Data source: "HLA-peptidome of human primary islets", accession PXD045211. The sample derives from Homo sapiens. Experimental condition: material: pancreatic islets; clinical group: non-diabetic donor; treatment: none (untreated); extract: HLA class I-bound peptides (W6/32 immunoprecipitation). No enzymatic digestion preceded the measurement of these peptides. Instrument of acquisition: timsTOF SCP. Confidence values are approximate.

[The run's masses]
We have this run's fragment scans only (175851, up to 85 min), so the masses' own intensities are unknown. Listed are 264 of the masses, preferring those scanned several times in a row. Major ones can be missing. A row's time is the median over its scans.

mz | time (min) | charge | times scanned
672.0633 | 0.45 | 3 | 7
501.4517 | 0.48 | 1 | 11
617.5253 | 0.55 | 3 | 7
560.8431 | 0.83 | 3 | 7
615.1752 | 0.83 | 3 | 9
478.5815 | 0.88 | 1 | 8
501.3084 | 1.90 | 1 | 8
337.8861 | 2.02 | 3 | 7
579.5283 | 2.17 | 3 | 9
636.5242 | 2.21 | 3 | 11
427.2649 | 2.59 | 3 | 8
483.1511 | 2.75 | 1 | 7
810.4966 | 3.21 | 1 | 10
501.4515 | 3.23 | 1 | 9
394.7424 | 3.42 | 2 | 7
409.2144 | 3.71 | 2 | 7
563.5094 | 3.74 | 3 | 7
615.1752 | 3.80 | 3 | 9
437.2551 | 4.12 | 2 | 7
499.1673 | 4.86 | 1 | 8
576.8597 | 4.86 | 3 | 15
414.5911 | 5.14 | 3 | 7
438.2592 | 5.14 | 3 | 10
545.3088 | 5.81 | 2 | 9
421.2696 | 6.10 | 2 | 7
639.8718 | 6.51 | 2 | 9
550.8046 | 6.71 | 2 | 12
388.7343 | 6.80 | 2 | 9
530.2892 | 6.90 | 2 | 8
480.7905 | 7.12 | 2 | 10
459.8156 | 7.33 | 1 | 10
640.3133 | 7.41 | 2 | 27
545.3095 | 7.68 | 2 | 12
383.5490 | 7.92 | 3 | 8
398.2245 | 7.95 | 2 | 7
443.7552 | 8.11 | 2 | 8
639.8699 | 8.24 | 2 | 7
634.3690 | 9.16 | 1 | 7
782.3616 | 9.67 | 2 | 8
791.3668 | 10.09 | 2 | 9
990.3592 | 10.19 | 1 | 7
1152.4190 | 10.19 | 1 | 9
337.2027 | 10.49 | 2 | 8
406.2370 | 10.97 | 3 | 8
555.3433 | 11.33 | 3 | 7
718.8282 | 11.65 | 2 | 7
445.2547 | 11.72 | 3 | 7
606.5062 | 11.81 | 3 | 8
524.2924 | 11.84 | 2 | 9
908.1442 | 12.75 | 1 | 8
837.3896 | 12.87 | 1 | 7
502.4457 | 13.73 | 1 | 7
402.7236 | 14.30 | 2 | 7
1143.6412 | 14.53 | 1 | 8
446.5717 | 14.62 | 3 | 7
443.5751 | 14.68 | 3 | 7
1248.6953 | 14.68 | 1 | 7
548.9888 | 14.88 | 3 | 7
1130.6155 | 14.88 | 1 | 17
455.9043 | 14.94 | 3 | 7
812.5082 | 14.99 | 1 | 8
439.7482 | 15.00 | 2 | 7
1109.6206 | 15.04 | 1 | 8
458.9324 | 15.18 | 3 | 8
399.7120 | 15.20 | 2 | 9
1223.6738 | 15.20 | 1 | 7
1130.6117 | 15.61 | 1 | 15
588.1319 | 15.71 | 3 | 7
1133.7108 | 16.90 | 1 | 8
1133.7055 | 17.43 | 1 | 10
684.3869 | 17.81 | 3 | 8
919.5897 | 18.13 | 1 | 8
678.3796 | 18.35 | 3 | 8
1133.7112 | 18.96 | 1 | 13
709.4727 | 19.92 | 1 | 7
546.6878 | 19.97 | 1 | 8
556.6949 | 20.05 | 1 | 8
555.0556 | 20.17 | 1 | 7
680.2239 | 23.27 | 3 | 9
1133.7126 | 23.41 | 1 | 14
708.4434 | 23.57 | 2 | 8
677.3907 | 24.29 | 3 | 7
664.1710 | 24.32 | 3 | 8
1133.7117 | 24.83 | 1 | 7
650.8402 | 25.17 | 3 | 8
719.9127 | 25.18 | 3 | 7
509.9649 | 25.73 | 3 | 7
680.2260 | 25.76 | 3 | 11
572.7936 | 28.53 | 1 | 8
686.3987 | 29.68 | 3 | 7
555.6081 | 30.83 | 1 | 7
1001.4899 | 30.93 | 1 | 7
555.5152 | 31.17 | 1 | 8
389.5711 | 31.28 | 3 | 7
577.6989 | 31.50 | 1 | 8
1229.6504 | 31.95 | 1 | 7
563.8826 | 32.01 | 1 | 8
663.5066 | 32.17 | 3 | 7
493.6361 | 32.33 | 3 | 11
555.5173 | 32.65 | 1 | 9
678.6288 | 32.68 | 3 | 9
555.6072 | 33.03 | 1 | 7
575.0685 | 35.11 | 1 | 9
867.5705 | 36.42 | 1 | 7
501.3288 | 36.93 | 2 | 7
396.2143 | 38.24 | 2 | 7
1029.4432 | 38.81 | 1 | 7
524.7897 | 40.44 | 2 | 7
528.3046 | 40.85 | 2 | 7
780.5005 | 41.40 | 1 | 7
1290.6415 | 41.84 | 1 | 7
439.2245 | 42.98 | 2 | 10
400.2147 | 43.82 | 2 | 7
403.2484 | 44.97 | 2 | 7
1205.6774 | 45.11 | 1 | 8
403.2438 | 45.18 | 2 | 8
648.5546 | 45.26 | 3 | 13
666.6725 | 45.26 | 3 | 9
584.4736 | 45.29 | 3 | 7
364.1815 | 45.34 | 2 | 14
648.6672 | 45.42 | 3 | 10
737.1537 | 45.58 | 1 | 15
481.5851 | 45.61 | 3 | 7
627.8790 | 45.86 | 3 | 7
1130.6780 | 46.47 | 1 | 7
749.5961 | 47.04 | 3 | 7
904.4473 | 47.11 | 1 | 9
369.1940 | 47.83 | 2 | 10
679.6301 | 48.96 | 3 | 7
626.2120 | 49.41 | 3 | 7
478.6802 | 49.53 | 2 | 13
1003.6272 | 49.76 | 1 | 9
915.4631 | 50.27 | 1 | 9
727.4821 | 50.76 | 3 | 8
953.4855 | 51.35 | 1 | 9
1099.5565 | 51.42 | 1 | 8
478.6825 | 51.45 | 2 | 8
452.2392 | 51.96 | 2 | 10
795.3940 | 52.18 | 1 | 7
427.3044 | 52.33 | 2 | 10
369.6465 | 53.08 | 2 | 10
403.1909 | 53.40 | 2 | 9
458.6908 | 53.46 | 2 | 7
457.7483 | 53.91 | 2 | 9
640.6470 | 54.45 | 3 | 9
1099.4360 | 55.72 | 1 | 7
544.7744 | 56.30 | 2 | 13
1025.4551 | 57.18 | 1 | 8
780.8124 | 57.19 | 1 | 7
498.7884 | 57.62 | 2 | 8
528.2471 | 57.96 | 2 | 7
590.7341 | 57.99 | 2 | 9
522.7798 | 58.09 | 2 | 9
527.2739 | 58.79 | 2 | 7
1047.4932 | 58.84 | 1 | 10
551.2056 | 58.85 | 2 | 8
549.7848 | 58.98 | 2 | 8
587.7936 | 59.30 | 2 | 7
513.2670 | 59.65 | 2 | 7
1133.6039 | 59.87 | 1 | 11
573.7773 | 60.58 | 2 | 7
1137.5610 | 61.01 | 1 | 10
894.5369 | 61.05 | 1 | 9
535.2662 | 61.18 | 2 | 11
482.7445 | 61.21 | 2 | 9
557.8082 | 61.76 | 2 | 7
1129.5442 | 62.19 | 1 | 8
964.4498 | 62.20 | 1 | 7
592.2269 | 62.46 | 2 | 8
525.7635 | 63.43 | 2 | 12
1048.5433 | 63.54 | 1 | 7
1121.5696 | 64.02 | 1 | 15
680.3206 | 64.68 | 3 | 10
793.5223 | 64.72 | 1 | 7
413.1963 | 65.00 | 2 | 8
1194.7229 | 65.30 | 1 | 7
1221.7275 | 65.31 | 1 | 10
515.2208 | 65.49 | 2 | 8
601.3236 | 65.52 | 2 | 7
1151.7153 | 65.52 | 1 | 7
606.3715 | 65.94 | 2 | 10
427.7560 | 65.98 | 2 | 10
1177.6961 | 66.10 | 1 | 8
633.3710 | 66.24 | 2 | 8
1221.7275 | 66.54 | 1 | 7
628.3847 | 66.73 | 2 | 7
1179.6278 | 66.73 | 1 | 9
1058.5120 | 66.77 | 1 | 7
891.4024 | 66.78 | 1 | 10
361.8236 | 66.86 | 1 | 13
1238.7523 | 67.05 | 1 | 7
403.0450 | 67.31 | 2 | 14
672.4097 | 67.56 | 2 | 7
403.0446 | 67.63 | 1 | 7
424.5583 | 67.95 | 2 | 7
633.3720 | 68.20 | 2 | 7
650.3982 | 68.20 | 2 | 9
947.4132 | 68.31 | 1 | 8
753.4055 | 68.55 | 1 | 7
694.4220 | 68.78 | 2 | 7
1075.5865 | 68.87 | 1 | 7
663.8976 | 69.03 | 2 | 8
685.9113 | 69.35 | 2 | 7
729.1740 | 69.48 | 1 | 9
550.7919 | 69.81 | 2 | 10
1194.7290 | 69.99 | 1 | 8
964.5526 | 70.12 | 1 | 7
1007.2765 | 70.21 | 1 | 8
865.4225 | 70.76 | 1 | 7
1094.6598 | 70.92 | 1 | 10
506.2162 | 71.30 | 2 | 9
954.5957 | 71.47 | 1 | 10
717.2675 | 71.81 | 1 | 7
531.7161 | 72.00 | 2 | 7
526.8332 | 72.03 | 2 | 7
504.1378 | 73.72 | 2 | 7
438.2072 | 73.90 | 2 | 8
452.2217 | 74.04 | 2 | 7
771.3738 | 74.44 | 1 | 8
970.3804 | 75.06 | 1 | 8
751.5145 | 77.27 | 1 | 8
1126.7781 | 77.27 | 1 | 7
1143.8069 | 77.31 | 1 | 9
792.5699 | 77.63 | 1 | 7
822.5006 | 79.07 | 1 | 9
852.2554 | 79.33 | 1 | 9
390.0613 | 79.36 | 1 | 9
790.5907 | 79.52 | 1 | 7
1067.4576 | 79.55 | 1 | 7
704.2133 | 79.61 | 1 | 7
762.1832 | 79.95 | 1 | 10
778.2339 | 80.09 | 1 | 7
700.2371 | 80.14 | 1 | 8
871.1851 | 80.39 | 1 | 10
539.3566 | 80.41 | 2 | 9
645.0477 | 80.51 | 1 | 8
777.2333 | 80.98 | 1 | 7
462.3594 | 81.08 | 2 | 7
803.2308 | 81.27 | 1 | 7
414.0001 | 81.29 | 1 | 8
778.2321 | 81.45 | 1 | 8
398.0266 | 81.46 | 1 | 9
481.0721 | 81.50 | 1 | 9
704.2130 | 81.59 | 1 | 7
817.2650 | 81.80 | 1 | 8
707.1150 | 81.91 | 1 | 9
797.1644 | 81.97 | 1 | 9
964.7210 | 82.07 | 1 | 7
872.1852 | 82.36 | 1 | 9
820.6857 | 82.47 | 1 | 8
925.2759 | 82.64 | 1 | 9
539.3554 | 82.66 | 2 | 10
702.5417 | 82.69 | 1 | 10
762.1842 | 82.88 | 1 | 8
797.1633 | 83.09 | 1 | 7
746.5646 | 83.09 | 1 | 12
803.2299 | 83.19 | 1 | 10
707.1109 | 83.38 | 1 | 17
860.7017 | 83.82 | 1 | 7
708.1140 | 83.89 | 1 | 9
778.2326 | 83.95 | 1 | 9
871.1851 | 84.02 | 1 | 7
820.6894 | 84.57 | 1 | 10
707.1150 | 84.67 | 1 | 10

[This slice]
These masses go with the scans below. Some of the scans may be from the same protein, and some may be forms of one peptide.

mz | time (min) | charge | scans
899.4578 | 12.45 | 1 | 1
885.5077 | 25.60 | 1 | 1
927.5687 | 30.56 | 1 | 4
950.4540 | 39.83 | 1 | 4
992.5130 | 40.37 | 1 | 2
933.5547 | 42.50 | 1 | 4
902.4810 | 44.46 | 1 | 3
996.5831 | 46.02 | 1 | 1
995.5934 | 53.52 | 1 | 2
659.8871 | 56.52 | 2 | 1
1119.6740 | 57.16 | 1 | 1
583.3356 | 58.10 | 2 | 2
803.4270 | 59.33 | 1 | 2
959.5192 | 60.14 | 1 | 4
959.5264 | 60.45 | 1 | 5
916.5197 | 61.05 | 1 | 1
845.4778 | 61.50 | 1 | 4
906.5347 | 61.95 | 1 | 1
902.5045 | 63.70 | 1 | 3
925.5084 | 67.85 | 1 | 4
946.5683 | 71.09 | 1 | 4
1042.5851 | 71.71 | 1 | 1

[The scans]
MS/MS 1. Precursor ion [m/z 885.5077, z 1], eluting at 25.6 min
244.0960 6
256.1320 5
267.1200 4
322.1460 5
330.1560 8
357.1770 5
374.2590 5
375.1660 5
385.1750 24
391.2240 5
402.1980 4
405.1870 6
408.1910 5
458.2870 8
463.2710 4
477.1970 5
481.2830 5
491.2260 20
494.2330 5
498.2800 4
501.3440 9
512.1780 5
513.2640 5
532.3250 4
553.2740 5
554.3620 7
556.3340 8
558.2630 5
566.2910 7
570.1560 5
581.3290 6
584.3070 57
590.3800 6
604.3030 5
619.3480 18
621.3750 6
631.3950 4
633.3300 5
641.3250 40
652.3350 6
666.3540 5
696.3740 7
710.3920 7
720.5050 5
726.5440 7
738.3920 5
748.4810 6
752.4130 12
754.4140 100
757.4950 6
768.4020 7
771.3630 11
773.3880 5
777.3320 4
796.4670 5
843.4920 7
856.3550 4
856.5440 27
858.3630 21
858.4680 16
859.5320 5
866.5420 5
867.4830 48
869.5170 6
Fragment matches: 256.1320 -> b3, 357.1770 -> a4, 385.1750 -> b4, 501.3440 -> y5, 513.2640 -> b5, 566.2910 -> b6-H2O, 584.3070 -> b6, 641.3250 -> b7, 754.4140 -> b8, 867.4830 -> precursor-H2O
Interpretation: SPAEKAGLL (0.99)
Source protein: Na(+)/H(+) exchange regulatory cofactor NHE-RF1 (NHERF1, O14745)

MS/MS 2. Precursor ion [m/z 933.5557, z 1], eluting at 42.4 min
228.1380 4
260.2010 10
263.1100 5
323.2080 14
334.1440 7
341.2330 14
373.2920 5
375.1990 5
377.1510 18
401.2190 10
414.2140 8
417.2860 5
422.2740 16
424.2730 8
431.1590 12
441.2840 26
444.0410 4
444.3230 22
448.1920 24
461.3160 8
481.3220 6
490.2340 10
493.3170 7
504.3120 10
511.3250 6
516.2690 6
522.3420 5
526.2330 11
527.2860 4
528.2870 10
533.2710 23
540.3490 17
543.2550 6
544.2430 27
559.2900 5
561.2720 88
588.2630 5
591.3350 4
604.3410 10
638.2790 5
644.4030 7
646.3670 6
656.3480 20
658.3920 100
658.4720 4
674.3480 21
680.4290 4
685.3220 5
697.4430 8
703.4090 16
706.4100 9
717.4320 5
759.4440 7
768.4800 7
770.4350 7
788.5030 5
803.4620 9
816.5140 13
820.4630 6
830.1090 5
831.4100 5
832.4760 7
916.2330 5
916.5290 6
Fragment matches: 228.1380 -> b2, 260.2010 -> y2, 334.1440 -> int(FDA), 373.2920 -> y3, 375.1990 -> b3, 377.1510 -> int(NFD), 444.3230 -> y4, 448.1920 -> int(NFDA), 490.2340 -> b4, 533.2710 -> a5, 543.2550 -> b5-H2O, 544.2430 -> b5-NH3, 561.2720 -> b5, 646.3670 -> a6, 656.3480 -> b6-H2O, 674.3480 -> b6, 706.4100 -> y6, 770.4350 -> b7-NH3, 803.4620 -> y7-NH3, 820.4630 -> y7, 916.5290 -> precursor-NH3
Interpretation: INFDALLK (0.95)
Source protein: Bax inhibitor 1 (TMBIM6, P55061)

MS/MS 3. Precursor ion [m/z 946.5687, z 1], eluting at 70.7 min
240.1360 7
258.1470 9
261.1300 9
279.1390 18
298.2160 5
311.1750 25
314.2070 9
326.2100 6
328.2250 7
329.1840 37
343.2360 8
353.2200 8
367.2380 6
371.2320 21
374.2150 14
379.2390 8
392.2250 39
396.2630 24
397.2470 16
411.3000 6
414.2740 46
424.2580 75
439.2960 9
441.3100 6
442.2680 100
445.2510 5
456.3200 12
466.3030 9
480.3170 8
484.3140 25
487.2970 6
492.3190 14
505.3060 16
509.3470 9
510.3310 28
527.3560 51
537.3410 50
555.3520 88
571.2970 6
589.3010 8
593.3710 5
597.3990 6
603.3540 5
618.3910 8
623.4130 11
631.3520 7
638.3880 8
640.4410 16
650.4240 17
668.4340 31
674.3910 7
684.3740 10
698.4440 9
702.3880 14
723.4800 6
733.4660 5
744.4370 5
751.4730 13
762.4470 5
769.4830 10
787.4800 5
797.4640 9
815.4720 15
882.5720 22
Fragment matches: 240.1360 -> int(LGS-H2O), 258.1470 -> int(LGS), 261.1300 -> y2-H2O, 279.1390 -> y2, 311.1750 -> b4-H2O, 314.2070 -> int(SLI), 328.2250 -> y3-CH4SO, 329.1840 -> b4, 371.2320 -> int(LGSL), 374.2150 -> y3-H2O, 392.2250 -> y3, 414.2740 -> a5, 424.2580 -> b5-H2O, 441.3100 -> y4-CH4SO, 442.2680 -> b5, 487.2970 -> y4-H2O, 505.3060 -> y4, 527.3560 -> a6, 537.3410 -> b6-H2O, 555.3520 -> b6, 618.3910 -> y5, 640.4410 -> a7, 650.4240 -> b7-H2O, 668.4340 -> b7, 698.4440 -> y7-CH4SO, 744.4370 -> y7-H2O, 751.4730 -> b8-CH4SO, 762.4470 -> y7, 787.4800 -> a8, 797.4640 -> b8-H2O, 815.4720 -> b8, 882.5720 -> precursor-CH4SO
Interpretation: ALGSLILM(+15.99)I (0.99)
Source protein: Bax inhibitor 1 (TMBIM6, P55061)

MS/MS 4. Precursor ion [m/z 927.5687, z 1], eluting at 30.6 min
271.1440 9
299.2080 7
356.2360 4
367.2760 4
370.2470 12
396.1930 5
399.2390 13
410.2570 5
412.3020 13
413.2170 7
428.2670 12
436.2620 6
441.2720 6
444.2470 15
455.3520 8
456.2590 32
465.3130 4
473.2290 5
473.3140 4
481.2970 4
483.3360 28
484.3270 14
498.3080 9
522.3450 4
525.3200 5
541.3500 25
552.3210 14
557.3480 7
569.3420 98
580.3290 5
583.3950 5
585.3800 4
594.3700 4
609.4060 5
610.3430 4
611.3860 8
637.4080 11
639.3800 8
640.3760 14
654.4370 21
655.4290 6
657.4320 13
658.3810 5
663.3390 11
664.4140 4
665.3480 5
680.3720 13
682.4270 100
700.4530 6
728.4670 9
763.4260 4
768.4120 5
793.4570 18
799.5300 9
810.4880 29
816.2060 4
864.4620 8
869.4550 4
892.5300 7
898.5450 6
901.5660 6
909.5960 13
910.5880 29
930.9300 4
Fragment matches: 271.1440 -> b3, 299.2080 -> int(KGL), 370.2470 -> int(AKGL), 399.2390 -> b4, 428.2670 -> a5, 456.2590 -> b5, 541.3500 -> a6, 552.3210 -> b6-NH3, 569.3420 -> b6, 654.4370 -> a7, 655.4290 -> a7+i, 657.4320 -> y6, 664.4140 -> b7-H2O, 682.4270 -> b7, 728.4670 -> y7, 793.4570 -> b8-NH3, 810.4880 -> b8
Interpretation: AQAKGLIQV (0.99)
Source protein: DNA-binding protein SATB1 (SATB1, Q01826)

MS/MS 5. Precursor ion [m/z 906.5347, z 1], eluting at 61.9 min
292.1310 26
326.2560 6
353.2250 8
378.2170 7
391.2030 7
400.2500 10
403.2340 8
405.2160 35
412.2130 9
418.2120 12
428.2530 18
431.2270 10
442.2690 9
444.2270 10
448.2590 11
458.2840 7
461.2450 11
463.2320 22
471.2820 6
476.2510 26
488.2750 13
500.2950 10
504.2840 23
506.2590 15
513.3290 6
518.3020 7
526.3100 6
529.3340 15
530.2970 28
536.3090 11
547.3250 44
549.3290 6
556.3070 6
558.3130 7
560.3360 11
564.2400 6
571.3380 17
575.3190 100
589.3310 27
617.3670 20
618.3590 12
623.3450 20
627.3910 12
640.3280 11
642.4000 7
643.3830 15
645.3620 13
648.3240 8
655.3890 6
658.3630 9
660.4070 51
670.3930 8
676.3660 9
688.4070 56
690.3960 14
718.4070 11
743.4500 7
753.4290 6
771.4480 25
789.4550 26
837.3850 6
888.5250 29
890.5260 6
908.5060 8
Fragment matches: 292.1310 -> int(SGF), 405.2160 -> int(SGFL), 428.2530 -> b5, 518.3020 -> y5-H2O, 536.3090 -> y5, 547.3250 -> a6, 575.3190 -> b6, 623.3450 -> y6, 660.4070 -> a7, 670.3930 -> b7-H2O, 676.3660 -> y7-H2O, 688.4070 -> b7, 771.4480 -> b8-H2O, 789.4550 -> b8, 888.5250 -> precursor-H2O
Interpretation: VLASGFLTV (0.98)
Source protein: Alpha-tocopherol transfer protein-like (TTPAL, Q9BTX7)

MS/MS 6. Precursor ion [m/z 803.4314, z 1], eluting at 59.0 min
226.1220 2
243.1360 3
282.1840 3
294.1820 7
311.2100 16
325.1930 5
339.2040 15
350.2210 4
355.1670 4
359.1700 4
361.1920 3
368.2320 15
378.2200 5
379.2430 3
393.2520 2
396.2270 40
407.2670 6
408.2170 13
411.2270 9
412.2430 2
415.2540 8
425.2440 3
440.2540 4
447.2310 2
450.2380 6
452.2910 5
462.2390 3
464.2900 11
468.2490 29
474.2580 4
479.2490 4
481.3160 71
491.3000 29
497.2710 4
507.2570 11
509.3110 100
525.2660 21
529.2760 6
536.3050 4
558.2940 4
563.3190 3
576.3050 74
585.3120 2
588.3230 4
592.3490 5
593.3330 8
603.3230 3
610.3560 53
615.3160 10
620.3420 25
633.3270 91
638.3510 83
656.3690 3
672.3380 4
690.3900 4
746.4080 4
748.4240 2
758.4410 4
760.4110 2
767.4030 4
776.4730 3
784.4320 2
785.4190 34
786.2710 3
Fragment matches: 226.1220 -> int(GPA), 243.1360 -> int(LE), 282.1840 -> int(PAL), 325.1930 -> b4, 339.2040 -> int(LGPA), 368.2320 -> a5, 378.2200 -> b5-H2O, 396.2270 -> b5, 408.2170 -> y3, 411.2270 -> int(PALE), 479.2490 -> y4, 481.3160 -> a6, 491.3000 -> b6-H2O, 509.3110 -> b6, 558.2940 -> y5-H2O, 576.3050 -> y5, 610.3560 -> a7, 615.3160 -> y6-H2O, 620.3420 -> b7-H2O, 633.3270 -> y6, 638.3510 -> b7, 746.4080 -> y7, 785.4190 -> precursor-H2O
Interpretation: GLGPALEF (0.99)
Source protein: Bax inhibitor 1 (TMBIM6, P55061)
Another precursor seems to contribute: NPFGLGSL [z=1] - 359.1700 -> b3, 529.2760 -> b5, 593.3330 -> y6, 690.3900 -> y7

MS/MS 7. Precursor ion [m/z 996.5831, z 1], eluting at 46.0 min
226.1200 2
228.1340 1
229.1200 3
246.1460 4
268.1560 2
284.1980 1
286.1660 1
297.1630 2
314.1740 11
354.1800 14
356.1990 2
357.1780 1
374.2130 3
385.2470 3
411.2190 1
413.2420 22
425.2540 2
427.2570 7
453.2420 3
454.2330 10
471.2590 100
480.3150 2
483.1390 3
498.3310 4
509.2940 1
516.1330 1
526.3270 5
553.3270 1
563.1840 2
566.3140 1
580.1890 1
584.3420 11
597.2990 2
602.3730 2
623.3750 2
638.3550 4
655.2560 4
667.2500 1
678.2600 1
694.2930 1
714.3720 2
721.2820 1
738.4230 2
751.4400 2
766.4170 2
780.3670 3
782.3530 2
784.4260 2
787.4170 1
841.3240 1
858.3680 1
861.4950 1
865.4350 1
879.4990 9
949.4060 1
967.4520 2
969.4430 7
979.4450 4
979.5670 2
Fragment matches: 226.1200 -> int(PQ), 228.1340 -> y2-H2O, 246.1460 -> y2, 284.1980 -> b3, 314.1740 -> int(LAE), 354.1800 -> int(PQQ), 356.1990 -> y3-H2O, 385.2470 -> a4, 413.2420 -> b4, 427.2570 -> int(LAEI), 453.2420 -> y4-H2O, 454.2330 -> y4-NH3, 471.2590 -> y4, 498.3310 -> a5, 526.3270 -> b5, 584.3420 -> y5, 623.3750 -> b6, 751.4400 -> b7, 766.4170 -> y7-H2O, 784.4260 -> y7, 861.4950 -> b8-H2O, 879.4990 -> b8
Interpretation: VLAEIPQQV (0.50); or VLAELPQQV (0.50)
Source protein: Copine-3 (CPNE3, O75131) (or a close relative)

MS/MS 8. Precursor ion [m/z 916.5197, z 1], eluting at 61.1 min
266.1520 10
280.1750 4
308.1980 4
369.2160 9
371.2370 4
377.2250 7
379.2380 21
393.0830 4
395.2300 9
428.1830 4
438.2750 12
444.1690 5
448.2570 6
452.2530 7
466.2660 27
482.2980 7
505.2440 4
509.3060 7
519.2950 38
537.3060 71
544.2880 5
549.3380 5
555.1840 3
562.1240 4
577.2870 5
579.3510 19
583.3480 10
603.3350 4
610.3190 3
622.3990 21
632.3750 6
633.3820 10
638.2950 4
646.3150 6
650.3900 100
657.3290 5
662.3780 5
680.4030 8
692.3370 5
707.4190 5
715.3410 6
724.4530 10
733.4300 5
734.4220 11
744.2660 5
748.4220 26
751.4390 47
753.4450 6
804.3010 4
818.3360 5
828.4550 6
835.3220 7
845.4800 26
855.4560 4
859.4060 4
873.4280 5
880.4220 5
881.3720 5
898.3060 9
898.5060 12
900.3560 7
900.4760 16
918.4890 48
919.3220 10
Fragment matches: 266.1520 -> b3, 308.1980 -> int(PPL), 369.2160 -> int(PLSA), 379.2380 -> b4, 395.2300 -> int(PPLS), 438.2750 -> a5, 448.2570 -> b5-H2O, 466.2660 -> b5, 482.2980 -> int(PLSAI), 509.3060 -> a6, 519.2950 -> b6-H2O, 537.3060 -> b6, 579.3510 -> int(PPLSAI), 583.3480 -> int(PLSAIT), 622.3990 -> a7, 632.3750 -> b7-H2O, 650.3900 -> b7, 733.4300 -> b8-H2O, 748.4220 -> y7, 751.4390 -> b8, 845.4800 -> y8, 898.5060 -> precursor-H2O
Interpretation: APPLSAITF (0.99)
Source protein: Zinc finger and BTB domain-containing protein 21 (ZBTB21, Q9ULJ3)

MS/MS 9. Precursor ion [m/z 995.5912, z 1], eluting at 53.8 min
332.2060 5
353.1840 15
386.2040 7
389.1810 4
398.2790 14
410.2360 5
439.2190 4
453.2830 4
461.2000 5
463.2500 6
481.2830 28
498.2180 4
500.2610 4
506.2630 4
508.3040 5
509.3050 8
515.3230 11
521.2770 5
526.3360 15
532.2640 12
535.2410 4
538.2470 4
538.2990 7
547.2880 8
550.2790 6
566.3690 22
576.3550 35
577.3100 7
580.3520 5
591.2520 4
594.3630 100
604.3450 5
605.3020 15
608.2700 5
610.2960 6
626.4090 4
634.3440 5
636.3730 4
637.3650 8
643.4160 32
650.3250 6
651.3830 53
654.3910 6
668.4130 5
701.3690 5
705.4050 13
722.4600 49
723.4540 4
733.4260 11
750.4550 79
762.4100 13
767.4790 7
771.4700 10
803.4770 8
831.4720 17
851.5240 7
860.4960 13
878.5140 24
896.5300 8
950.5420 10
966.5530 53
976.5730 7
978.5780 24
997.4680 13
Fragment matches: 353.1840 -> b3, 398.2790 -> int(KLGV), 453.2830 -> a4, 481.2830 -> b4, 515.3230 -> y5, 566.3690 -> a5, 576.3550 -> b5-H2O, 594.3630 -> b5, 643.4160 -> y6, 651.3830 -> b6, 722.4600 -> a7, 723.4540 -> a7+i, 733.4260 -> b7-NH3, 750.4550 -> b7, 771.4700 -> y7, 860.4960 -> b8-H2O, 878.5140 -> b8, 978.5780 -> precursor-NH3
Interpretation: (-17.03)-QLQKLGVQV (0.99)
Source protein: Na(+)/H(+) exchange regulatory cofactor NHE-RF1 (NHERF1, O14745)

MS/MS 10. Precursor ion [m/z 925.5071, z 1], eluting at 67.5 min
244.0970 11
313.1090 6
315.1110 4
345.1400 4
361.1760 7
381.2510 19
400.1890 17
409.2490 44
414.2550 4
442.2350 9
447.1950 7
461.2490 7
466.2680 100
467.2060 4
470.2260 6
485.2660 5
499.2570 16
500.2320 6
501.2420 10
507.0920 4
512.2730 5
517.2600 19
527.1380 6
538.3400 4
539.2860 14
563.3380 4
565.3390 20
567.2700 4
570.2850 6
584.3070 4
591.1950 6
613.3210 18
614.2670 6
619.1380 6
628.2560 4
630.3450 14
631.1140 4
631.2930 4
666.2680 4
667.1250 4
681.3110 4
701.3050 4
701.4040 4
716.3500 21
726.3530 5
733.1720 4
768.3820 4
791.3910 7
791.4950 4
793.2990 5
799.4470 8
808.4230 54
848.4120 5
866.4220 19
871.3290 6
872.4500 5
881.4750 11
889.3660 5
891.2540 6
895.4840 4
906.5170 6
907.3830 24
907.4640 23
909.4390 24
Fragment matches: 244.0970 -> int(NE), 361.1760 -> y3, 381.2510 -> a4, 400.1890 -> int(GVNE), 409.2490 -> b4, 442.2350 -> y4-H2O, 466.2680 -> b5, 499.2570 -> y5-H2O, 500.2320 -> y5-NH3, 517.2600 -> y5, 565.3390 -> b6, 613.3210 -> y6-NH3, 630.3450 -> y6, 701.4040 -> y7, 791.3910 -> b8-NH3, 808.4230 -> b8
Interpretation: (-17.03)-QLAIGVNEV (0.99)
Source protein: Ribonuclease P protein subunit p38 (RPP38, P78345)

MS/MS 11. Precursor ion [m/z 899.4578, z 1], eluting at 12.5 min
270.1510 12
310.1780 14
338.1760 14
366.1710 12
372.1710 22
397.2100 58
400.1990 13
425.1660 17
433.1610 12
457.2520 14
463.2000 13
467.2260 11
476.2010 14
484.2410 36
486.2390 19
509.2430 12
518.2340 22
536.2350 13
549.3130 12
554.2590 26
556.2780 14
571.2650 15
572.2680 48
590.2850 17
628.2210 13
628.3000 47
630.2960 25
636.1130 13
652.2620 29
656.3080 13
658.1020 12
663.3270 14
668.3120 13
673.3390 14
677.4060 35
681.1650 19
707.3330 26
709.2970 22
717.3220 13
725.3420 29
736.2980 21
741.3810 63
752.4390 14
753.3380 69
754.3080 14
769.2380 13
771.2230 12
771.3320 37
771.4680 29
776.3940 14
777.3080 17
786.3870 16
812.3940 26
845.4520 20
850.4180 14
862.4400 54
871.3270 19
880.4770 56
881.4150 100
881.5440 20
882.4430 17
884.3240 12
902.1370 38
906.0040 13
Fragment matches: 310.1780 -> y2, 397.2100 -> y3, 425.1660 -> int(SSSY), 467.2260 -> y4-NH3, 484.2410 -> y4, 554.2590 -> y5-NH3, 571.2650 -> y5, 572.2680 -> b7-H2O, 590.2850 -> b7, 628.3000 -> y6, 725.3420 -> a8, 741.3810 -> y7, 753.3380 -> b8, 812.3940 -> y8, 881.4150 -> precursor-H2O, 882.4430 -> precursor-NH3
Interpretation: SALGSSSYK (0.99)
Source protein: Probable RNA-binding protein 19 (RBM19, Q9Y4C8)

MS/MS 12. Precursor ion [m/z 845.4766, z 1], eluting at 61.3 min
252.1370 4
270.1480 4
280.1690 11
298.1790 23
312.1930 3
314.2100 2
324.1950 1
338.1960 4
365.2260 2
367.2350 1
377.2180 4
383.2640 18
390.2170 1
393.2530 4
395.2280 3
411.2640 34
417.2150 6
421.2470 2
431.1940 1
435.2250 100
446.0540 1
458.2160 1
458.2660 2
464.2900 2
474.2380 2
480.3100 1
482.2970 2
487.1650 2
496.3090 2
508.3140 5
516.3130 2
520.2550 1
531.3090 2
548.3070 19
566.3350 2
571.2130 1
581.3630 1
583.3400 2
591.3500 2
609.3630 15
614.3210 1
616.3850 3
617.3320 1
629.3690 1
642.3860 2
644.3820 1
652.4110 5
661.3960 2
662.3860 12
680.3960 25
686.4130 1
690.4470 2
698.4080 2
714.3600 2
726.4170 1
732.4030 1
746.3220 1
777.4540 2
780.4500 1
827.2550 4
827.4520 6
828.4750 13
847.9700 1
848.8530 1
Fragment matches: 252.1370 -> int(PTA-H2O), 270.1480 -> int(PTA), 298.1790 -> b3, 312.1930 -> int(LPT), 314.2100 -> int(SIL), 383.2640 -> a4, 393.2530 -> b4-H2O, 411.2640 -> b4, 417.2150 -> y4-H2O, 435.2250 -> y4, 508.3140 -> b5, 548.3070 -> y5, 581.3630 -> a6, 591.3500 -> b6-H2O, 609.3630 -> b6, 652.4110 -> a7, 661.3960 -> y6, 662.3860 -> b7-H2O, 680.3960 -> b7, 827.4520 -> precursor-H2O
Interpretation: PSILPTAF (0.99)
Source protein: Bax inhibitor 1 (TMBIM6, P55061)

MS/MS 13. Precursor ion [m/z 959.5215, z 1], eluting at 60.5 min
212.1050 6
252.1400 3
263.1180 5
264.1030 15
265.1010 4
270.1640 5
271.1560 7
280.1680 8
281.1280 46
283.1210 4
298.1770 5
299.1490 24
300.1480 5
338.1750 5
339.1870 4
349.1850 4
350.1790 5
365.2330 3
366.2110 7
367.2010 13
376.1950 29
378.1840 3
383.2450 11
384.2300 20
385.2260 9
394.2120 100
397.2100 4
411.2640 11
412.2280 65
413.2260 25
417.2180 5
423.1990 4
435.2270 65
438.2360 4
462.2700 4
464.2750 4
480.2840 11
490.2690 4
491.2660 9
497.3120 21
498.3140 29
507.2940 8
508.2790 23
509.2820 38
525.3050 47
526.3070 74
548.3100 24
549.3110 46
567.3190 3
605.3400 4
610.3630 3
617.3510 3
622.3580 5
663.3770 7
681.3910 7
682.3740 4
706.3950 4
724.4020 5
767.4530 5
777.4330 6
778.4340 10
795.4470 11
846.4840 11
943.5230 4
Relative to scan 12, this peptide measures about 114.04 Da heavier. Shared peaks include scan 12's y4 and y5. Shifted by that mass: that scan's b3 to 412.2280 (b4 here), b4 to 525.3050 (b5 here), b5 to 622.3580 (b6 here).
Fragment matches: 212.1050 -> b2, 280.1680 -> int(PSI-H2O), 298.1770 -> int(PSI), 338.1750 -> y3, 384.2300 -> a4, 394.2120 -> b4-H2O, 411.2640 -> int(PSIL), 412.2280 -> b4, 413.2260 -> b4+i, 417.2180 -> y4-H2O, 435.2270 -> y4, 497.3120 -> a5, 507.2940 -> b5-H2O, 508.2790 -> b5-NH3, 525.3050 -> b5, 548.3100 -> y5, 605.3400 -> b6-NH3, 622.3580 -> b6, 706.3950 -> b7-NH3, 777.4330 -> b8-NH3
Interpretation: NPSILPTAF (0.99)
Source protein: Bax inhibitor 1 (TMBIM6, P55061)

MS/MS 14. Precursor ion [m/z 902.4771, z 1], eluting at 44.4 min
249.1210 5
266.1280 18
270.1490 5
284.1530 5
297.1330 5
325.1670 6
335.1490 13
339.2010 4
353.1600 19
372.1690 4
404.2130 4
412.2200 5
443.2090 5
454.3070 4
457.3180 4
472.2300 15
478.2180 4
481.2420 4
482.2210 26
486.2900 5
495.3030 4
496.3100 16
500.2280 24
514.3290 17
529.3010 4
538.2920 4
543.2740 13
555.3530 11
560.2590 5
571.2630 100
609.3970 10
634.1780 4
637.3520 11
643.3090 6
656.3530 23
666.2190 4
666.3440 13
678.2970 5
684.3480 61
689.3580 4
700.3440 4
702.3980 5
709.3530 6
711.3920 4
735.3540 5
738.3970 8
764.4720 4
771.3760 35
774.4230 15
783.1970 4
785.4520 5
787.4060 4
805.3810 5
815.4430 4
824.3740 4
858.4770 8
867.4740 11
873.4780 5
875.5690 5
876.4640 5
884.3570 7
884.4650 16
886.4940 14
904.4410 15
Fragment matches: 266.1280 -> b3, 325.1670 -> a4, 335.1490 -> b4-H2O, 353.1600 -> b4, 372.1690 -> int(HSF), 443.2090 -> int(AHSF), 472.2300 -> a5, 482.2210 -> b5-H2O, 500.2280 -> b5, 543.2740 -> a6, 571.2630 -> b6, 637.3520 -> y6, 656.3530 -> a7, 666.3440 -> b7-H2O, 684.3480 -> b7, 771.3760 -> b8, 774.4230 -> y7, 884.4650 -> precursor-H2O
Interpretation: GAHSFALSL (0.99)
Source protein: Probable E3 ubiquitin-protein ligase HERC3 (HERC3, Q15034) (or a close relative)

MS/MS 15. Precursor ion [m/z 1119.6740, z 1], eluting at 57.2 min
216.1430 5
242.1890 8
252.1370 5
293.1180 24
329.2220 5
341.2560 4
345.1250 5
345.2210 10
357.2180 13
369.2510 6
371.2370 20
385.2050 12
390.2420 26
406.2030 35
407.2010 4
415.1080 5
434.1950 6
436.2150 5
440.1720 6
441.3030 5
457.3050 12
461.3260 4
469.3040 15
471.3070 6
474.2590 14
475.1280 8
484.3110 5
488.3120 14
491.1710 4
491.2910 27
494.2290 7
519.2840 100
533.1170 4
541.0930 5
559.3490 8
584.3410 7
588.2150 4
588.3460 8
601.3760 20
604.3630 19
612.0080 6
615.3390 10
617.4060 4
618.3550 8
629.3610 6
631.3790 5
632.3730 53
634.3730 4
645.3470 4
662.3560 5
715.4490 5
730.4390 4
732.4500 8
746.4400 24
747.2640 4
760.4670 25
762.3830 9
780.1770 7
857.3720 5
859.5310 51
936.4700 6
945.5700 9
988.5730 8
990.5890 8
Fragment matches: 341.2560 -> int(LKV), 357.2180 -> int(KVE), 371.2370 -> int(ELK), 390.2420 -> b3, 406.2030 -> int(LYE), 407.2010 -> int(LYE)+i, 488.3120 -> y4, 491.2910 -> a4, 519.2840 -> b4, 632.3730 -> b5, 730.4390 -> y6, 760.4670 -> b6, 859.5310 -> b7, 988.5730 -> b8
Interpretation: ILYELKVEL (0.99)
Source protein: Voltage-gated chloride channel TMC4 (TMC4, Q7Z404)

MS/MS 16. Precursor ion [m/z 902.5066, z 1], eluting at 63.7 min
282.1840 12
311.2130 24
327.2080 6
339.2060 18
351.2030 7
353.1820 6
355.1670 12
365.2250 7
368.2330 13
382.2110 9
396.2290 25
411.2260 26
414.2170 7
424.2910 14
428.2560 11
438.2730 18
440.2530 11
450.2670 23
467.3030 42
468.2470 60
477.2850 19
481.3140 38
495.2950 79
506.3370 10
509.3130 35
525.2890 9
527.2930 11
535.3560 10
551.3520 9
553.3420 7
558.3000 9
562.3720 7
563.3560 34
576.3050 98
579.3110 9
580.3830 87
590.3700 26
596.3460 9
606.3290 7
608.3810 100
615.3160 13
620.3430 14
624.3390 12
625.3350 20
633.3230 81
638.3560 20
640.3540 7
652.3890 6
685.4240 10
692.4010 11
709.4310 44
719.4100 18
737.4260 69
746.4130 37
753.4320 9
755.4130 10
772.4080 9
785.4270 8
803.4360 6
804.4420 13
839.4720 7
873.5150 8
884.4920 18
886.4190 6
Relative to scan 6, this peptide measures about 99.08 Da heavier. Shared peaks include scan 6's y5, y6 and y7. Moved by the same mass: that scan's b5 to 495.2950 (b6 here), b6 to 608.3810 (b7 here), b7 to 737.4260 (b8 here).
Fragment matches: 282.1840 -> int(PAL), 327.2080 -> b4, 339.2060 -> int(LGPA), 411.2260 -> int(PALE), 467.3030 -> a6, 477.2850 -> b6-H2O, 495.2950 -> b6, 558.3000 -> y5-H2O, 576.3050 -> y5, 580.3830 -> a7, 590.3700 -> b7-H2O, 608.3810 -> b7, 615.3160 -> y6-H2O, 633.3230 -> y6, 709.4310 -> a8, 719.4100 -> b8-H2O, 737.4260 -> b8, 746.4130 -> y7, 785.4270 -> y8-H2O, 803.4360 -> y8, 884.4920 -> precursor-H2O
Interpretation: VGLGPALEF (0.99)
Source protein: Bax inhibitor 1 (TMBIM6, P55061)

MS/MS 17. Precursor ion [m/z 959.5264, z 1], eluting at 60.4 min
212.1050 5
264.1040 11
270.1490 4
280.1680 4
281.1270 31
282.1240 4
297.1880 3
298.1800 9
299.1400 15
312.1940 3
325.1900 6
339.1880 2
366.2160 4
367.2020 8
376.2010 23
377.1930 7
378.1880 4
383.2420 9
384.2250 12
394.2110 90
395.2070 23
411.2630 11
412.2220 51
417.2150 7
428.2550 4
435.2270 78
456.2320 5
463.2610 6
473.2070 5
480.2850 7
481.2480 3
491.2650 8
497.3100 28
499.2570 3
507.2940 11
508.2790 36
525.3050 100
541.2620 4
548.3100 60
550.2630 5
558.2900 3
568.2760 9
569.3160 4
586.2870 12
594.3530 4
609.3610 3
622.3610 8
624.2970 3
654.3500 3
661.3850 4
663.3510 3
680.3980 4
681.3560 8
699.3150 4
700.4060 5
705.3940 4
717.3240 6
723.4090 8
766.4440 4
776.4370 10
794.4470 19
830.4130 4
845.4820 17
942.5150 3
Same precursor as scan 13 and at about the same time. Shared peaks include scan 13's b2, b4, b5, b6, y4 and y5.
Fragment matches: 212.1050 -> b2, 270.1490 -> int(PTA), 280.1680 -> int(PSI-H2O), 298.1800 -> int(PSI), 299.1400 -> b3, 312.1940 -> int(LPT), 384.2250 -> a4, 394.2110 -> b4-H2O, 411.2630 -> int(PSIL), 412.2220 -> b4, 417.2150 -> y4-H2O, 435.2270 -> y4, 497.3100 -> a5, 507.2940 -> b5-H2O, 508.2790 -> b5-NH3, 525.3050 -> b5, 548.3100 -> y5, 609.3610 -> int(PSILPT), 622.3610 -> b6, 705.3940 -> b7-H2O, 723.4090 -> b7, 766.4440 -> a8, 776.4370 -> b8-H2O, 794.4470 -> b8, 845.4820 -> y8
Interpretation: NPSILPTAF (0.99)
Source protein: Bax inhibitor 1 (TMBIM6, P55061)

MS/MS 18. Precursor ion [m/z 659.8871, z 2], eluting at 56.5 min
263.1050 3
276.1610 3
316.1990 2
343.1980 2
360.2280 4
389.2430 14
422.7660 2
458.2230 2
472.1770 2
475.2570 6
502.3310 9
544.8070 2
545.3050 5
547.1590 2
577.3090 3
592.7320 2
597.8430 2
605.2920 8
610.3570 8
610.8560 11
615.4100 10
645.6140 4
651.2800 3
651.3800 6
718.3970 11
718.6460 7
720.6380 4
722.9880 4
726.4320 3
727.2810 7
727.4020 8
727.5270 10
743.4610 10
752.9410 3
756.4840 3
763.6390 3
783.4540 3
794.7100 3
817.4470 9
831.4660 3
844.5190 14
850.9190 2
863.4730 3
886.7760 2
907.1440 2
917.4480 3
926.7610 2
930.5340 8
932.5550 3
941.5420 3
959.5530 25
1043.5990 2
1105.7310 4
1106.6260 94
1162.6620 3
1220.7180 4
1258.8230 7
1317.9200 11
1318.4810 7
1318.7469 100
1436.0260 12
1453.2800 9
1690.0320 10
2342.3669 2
Fragment matches: 263.1050 -> int(FD), 276.1610 -> y2, 343.1980 -> int(TQL), 360.2280 -> b3, 389.2430 -> y3, 422.7660 -> y7²⁺, 458.2230 -> int(DTQL), 475.2570 -> b4, 502.3310 -> y4, 544.8070 -> y9-H2O²⁺, 545.3050 -> y9-NH3²⁺, 610.3570 -> y10²⁺, 610.8560 -> y10²⁺+i, 615.4100 -> y5, 651.3800 -> precursor-NH3²⁺, 726.4320 -> y6-NH3, 743.4610 -> y6, 817.4470 -> b7, 844.5190 -> y7, 930.5340 -> b8, 941.5420 -> y8-H2O, 959.5530 -> y8, 1043.5990 -> b9, 1106.6260 -> y9
Interpretation: VLFDTQLIIEK (0.99)
Source protein: Bax inhibitor 1 (TMBIM6, P55061)

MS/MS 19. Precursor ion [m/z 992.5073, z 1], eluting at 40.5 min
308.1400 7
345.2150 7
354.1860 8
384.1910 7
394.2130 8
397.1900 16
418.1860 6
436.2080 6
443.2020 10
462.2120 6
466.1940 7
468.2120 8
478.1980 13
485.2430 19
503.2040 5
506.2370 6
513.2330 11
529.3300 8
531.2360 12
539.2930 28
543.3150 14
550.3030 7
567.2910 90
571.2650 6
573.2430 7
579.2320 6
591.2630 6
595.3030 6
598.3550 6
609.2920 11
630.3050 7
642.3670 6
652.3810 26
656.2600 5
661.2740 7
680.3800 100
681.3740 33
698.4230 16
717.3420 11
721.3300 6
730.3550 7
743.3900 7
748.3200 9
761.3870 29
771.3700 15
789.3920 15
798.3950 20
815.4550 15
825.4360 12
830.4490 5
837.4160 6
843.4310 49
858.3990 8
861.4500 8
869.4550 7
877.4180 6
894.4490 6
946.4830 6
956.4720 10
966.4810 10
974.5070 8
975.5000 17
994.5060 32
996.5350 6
Fragment matches: 397.1900 -> b4, 436.2080 -> b5-H2O, 539.2930 -> y4, 567.2910 -> b6, 652.3810 -> a7, 680.3800 -> b7, 681.3740 -> b7+i, 798.3950 -> y7, 815.4550 -> a8, 825.4360 -> b8-H2O, 837.4160 -> y8-H2O, 843.4310 -> b8, 974.5070 -> precursor-H2O, 975.5000 -> precursor-NH3
Interpretation: HGTTGILYM (0.99)
Source protein: MAL-like protein (MALL, Q13021)

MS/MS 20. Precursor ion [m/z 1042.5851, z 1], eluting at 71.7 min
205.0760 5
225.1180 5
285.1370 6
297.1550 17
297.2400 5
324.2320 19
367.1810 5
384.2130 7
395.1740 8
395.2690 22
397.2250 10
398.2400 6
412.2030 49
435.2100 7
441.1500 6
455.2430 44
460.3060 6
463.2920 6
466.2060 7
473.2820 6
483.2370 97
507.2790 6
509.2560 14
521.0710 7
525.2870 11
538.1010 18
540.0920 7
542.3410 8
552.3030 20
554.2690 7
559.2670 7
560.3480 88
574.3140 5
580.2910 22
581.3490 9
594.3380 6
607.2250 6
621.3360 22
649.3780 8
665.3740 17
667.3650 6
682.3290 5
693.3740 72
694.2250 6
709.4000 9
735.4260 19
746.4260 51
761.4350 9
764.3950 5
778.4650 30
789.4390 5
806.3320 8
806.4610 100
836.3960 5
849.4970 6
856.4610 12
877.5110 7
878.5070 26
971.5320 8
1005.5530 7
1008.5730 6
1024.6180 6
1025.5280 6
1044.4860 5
Fragment matches: 297.1550 -> b3, 324.2320 -> int(PII), 395.2690 -> int(PIIA), 397.2250 -> int(WPI), 412.2030 -> int(PQW), 455.2430 -> a4, 463.2920 -> y4, 466.2060 -> b4-NH3, 483.2370 -> b4, 509.2560 -> int(PQWP), 525.2870 -> int(QWPI), 552.3030 -> a5, 560.3480 -> y5, 580.2910 -> b5, 665.3740 -> a6, 693.3740 -> b6, 735.4260 -> int(PQWPII), 746.4260 -> y6, 778.4650 -> a7, 789.4390 -> b7-NH3, 806.4610 -> b7, 849.4970 -> a8, 877.5110 -> b8, 971.5320 -> y8
Interpretation: APQWPIIAF (0.99)
Source protein: Transmembrane protein 19 (TMEM19, Q96HH6)

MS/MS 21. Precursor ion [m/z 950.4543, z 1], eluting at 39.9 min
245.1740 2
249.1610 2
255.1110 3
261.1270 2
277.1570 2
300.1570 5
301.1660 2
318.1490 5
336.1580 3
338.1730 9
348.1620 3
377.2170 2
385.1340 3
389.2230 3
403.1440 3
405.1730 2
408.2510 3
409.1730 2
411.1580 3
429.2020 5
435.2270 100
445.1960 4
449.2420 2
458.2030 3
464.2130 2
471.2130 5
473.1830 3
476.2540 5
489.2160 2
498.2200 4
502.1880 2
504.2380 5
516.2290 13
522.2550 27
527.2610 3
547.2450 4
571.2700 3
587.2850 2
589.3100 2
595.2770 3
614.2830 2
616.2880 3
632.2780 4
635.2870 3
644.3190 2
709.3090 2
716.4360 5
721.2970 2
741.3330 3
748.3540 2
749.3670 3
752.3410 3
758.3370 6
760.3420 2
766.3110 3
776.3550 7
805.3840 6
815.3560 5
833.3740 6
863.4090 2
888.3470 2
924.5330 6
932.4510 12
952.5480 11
Fragment matches: 261.1270 -> int(PY), 300.1570 -> b3, 318.1490 -> int(PYG), 338.1730 -> y3, 348.1620 -> int(SPY), 405.1730 -> int(SPYG), 429.2020 -> b4, 435.2270 -> y4, 445.1960 -> int(LDES), 498.2200 -> b5-H2O, 504.2380 -> y5-H2O, 516.2290 -> b5, 522.2550 -> y5, 595.2770 -> b6-H2O, 748.3540 -> a7, 758.3370 -> b7-H2O, 776.3550 -> b7, 805.3840 -> a8, 815.3560 -> b8-H2O, 833.3740 -> b8, 932.4510 -> precursor-H2O
Interpretation: ALDESPYGV (0.99)
Source protein: L-fucose dehydrogenase (HSD17B14, Q9BPX1)

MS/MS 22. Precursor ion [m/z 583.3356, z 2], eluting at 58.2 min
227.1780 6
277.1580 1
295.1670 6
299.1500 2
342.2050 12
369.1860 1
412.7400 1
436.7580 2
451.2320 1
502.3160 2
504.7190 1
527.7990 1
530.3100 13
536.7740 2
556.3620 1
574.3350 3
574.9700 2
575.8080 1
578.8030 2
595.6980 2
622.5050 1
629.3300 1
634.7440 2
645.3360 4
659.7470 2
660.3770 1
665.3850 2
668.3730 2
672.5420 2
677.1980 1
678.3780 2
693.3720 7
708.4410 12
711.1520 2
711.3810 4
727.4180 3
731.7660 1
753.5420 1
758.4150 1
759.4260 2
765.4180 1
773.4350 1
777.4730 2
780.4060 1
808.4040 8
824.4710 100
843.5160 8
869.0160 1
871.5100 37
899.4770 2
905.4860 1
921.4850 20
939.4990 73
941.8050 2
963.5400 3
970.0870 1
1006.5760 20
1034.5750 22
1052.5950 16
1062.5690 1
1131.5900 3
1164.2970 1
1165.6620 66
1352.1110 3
Fragment matches: 227.1780 -> b2, 277.1580 -> y2-H2O, 295.1670 -> y2, 342.2050 -> b3, 369.1860 -> int(DPR), 412.7400 -> y6²⁺, 530.3100 -> int(PRIY), 574.3350 -> precursor-H2O²⁺, 693.3720 -> int(PRIYY), 708.4410 -> b6, 727.4180 -> y5, 824.4710 -> y6, 843.5160 -> a7, 871.5100 -> b7, 921.4850 -> y7-H2O, 939.4990 -> y7, 1006.5760 -> a8, 1034.5750 -> b8, 1052.5950 -> y8, 1165.6620 -> precursor
Interpretation: LLDPRIYYI (0.99)
Source protein: MAL-like protein (MALL, Q13021)

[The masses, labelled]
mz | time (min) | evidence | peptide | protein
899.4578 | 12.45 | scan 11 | SALGSSSYK | RBM19
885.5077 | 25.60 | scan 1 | SPAEKAGLL | NHERF1
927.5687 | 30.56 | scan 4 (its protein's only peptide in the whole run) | AQAKGLIQV | SATB1 (rests on one peptide)
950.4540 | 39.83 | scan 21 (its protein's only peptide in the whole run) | ALDESPYGV | HSD17B14 (rests on one peptide)
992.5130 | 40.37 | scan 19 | HGTTGILYM | MALL
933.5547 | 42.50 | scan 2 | INFDALLK | TMBIM6
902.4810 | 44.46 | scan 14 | GAHSFALSL | HERC3 (or a close relative)
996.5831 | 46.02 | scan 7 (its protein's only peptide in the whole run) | VLAEIPQQV (I or L uncertain) | CPNE3 (or a close relative) (rests on one peptide)
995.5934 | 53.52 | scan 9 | (-17.03)-QLQKLGVQV | NHERF1
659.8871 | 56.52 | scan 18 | VLFDTQLIIEK | TMBIM6
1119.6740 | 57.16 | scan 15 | ILYELKVEL | TMC4
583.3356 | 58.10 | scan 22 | LLDPRIYYI | MALL
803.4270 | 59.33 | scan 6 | GLGPALEF | TMBIM6
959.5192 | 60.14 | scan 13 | NPSILPTAF | TMBIM6
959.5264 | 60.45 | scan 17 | NPSILPTAF | TMBIM6
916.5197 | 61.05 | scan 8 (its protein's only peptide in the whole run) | APPLSAITF | ZBTB21 (rests on one peptide)
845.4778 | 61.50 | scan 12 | PSILPTAF | TMBIM6
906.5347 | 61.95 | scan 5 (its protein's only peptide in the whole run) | VLASGFLTV | TTPAL (rests on one peptide)
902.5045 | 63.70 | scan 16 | VGLGPALEF | TMBIM6
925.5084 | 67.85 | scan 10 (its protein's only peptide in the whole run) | (-17.03)-QLAIGVNEV | RPP38 (rests on one peptide)
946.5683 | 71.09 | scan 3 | ALGSLILM(+15.99)I | TMBIM6
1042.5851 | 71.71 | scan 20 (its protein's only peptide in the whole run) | APQWPIIAF | TMEM19 (rests on one peptide)

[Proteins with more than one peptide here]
- Scans 1 and 9: 2 peptides of Na(+)/H(+) exchange regulatory cofactor NHE-RF1 (NHERF1, O14745). These scans cover residues 46-54 and 98-106 of its 358 residues.
- Scans 2, 3, 6, 12, 13, 16, 17 and 18: 7 peptides of Bax inhibitor 1 (TMBIM6, P55061). These scans cover residues 8-15, 61-69, 97-105, 110-118 and 185-195 of its 237 residues.
- Scans 19 and 22: 2 peptides of MAL-like protein (MALL, Q13021). These scans cover residues 96-104 and 120-128 of its 153 residues.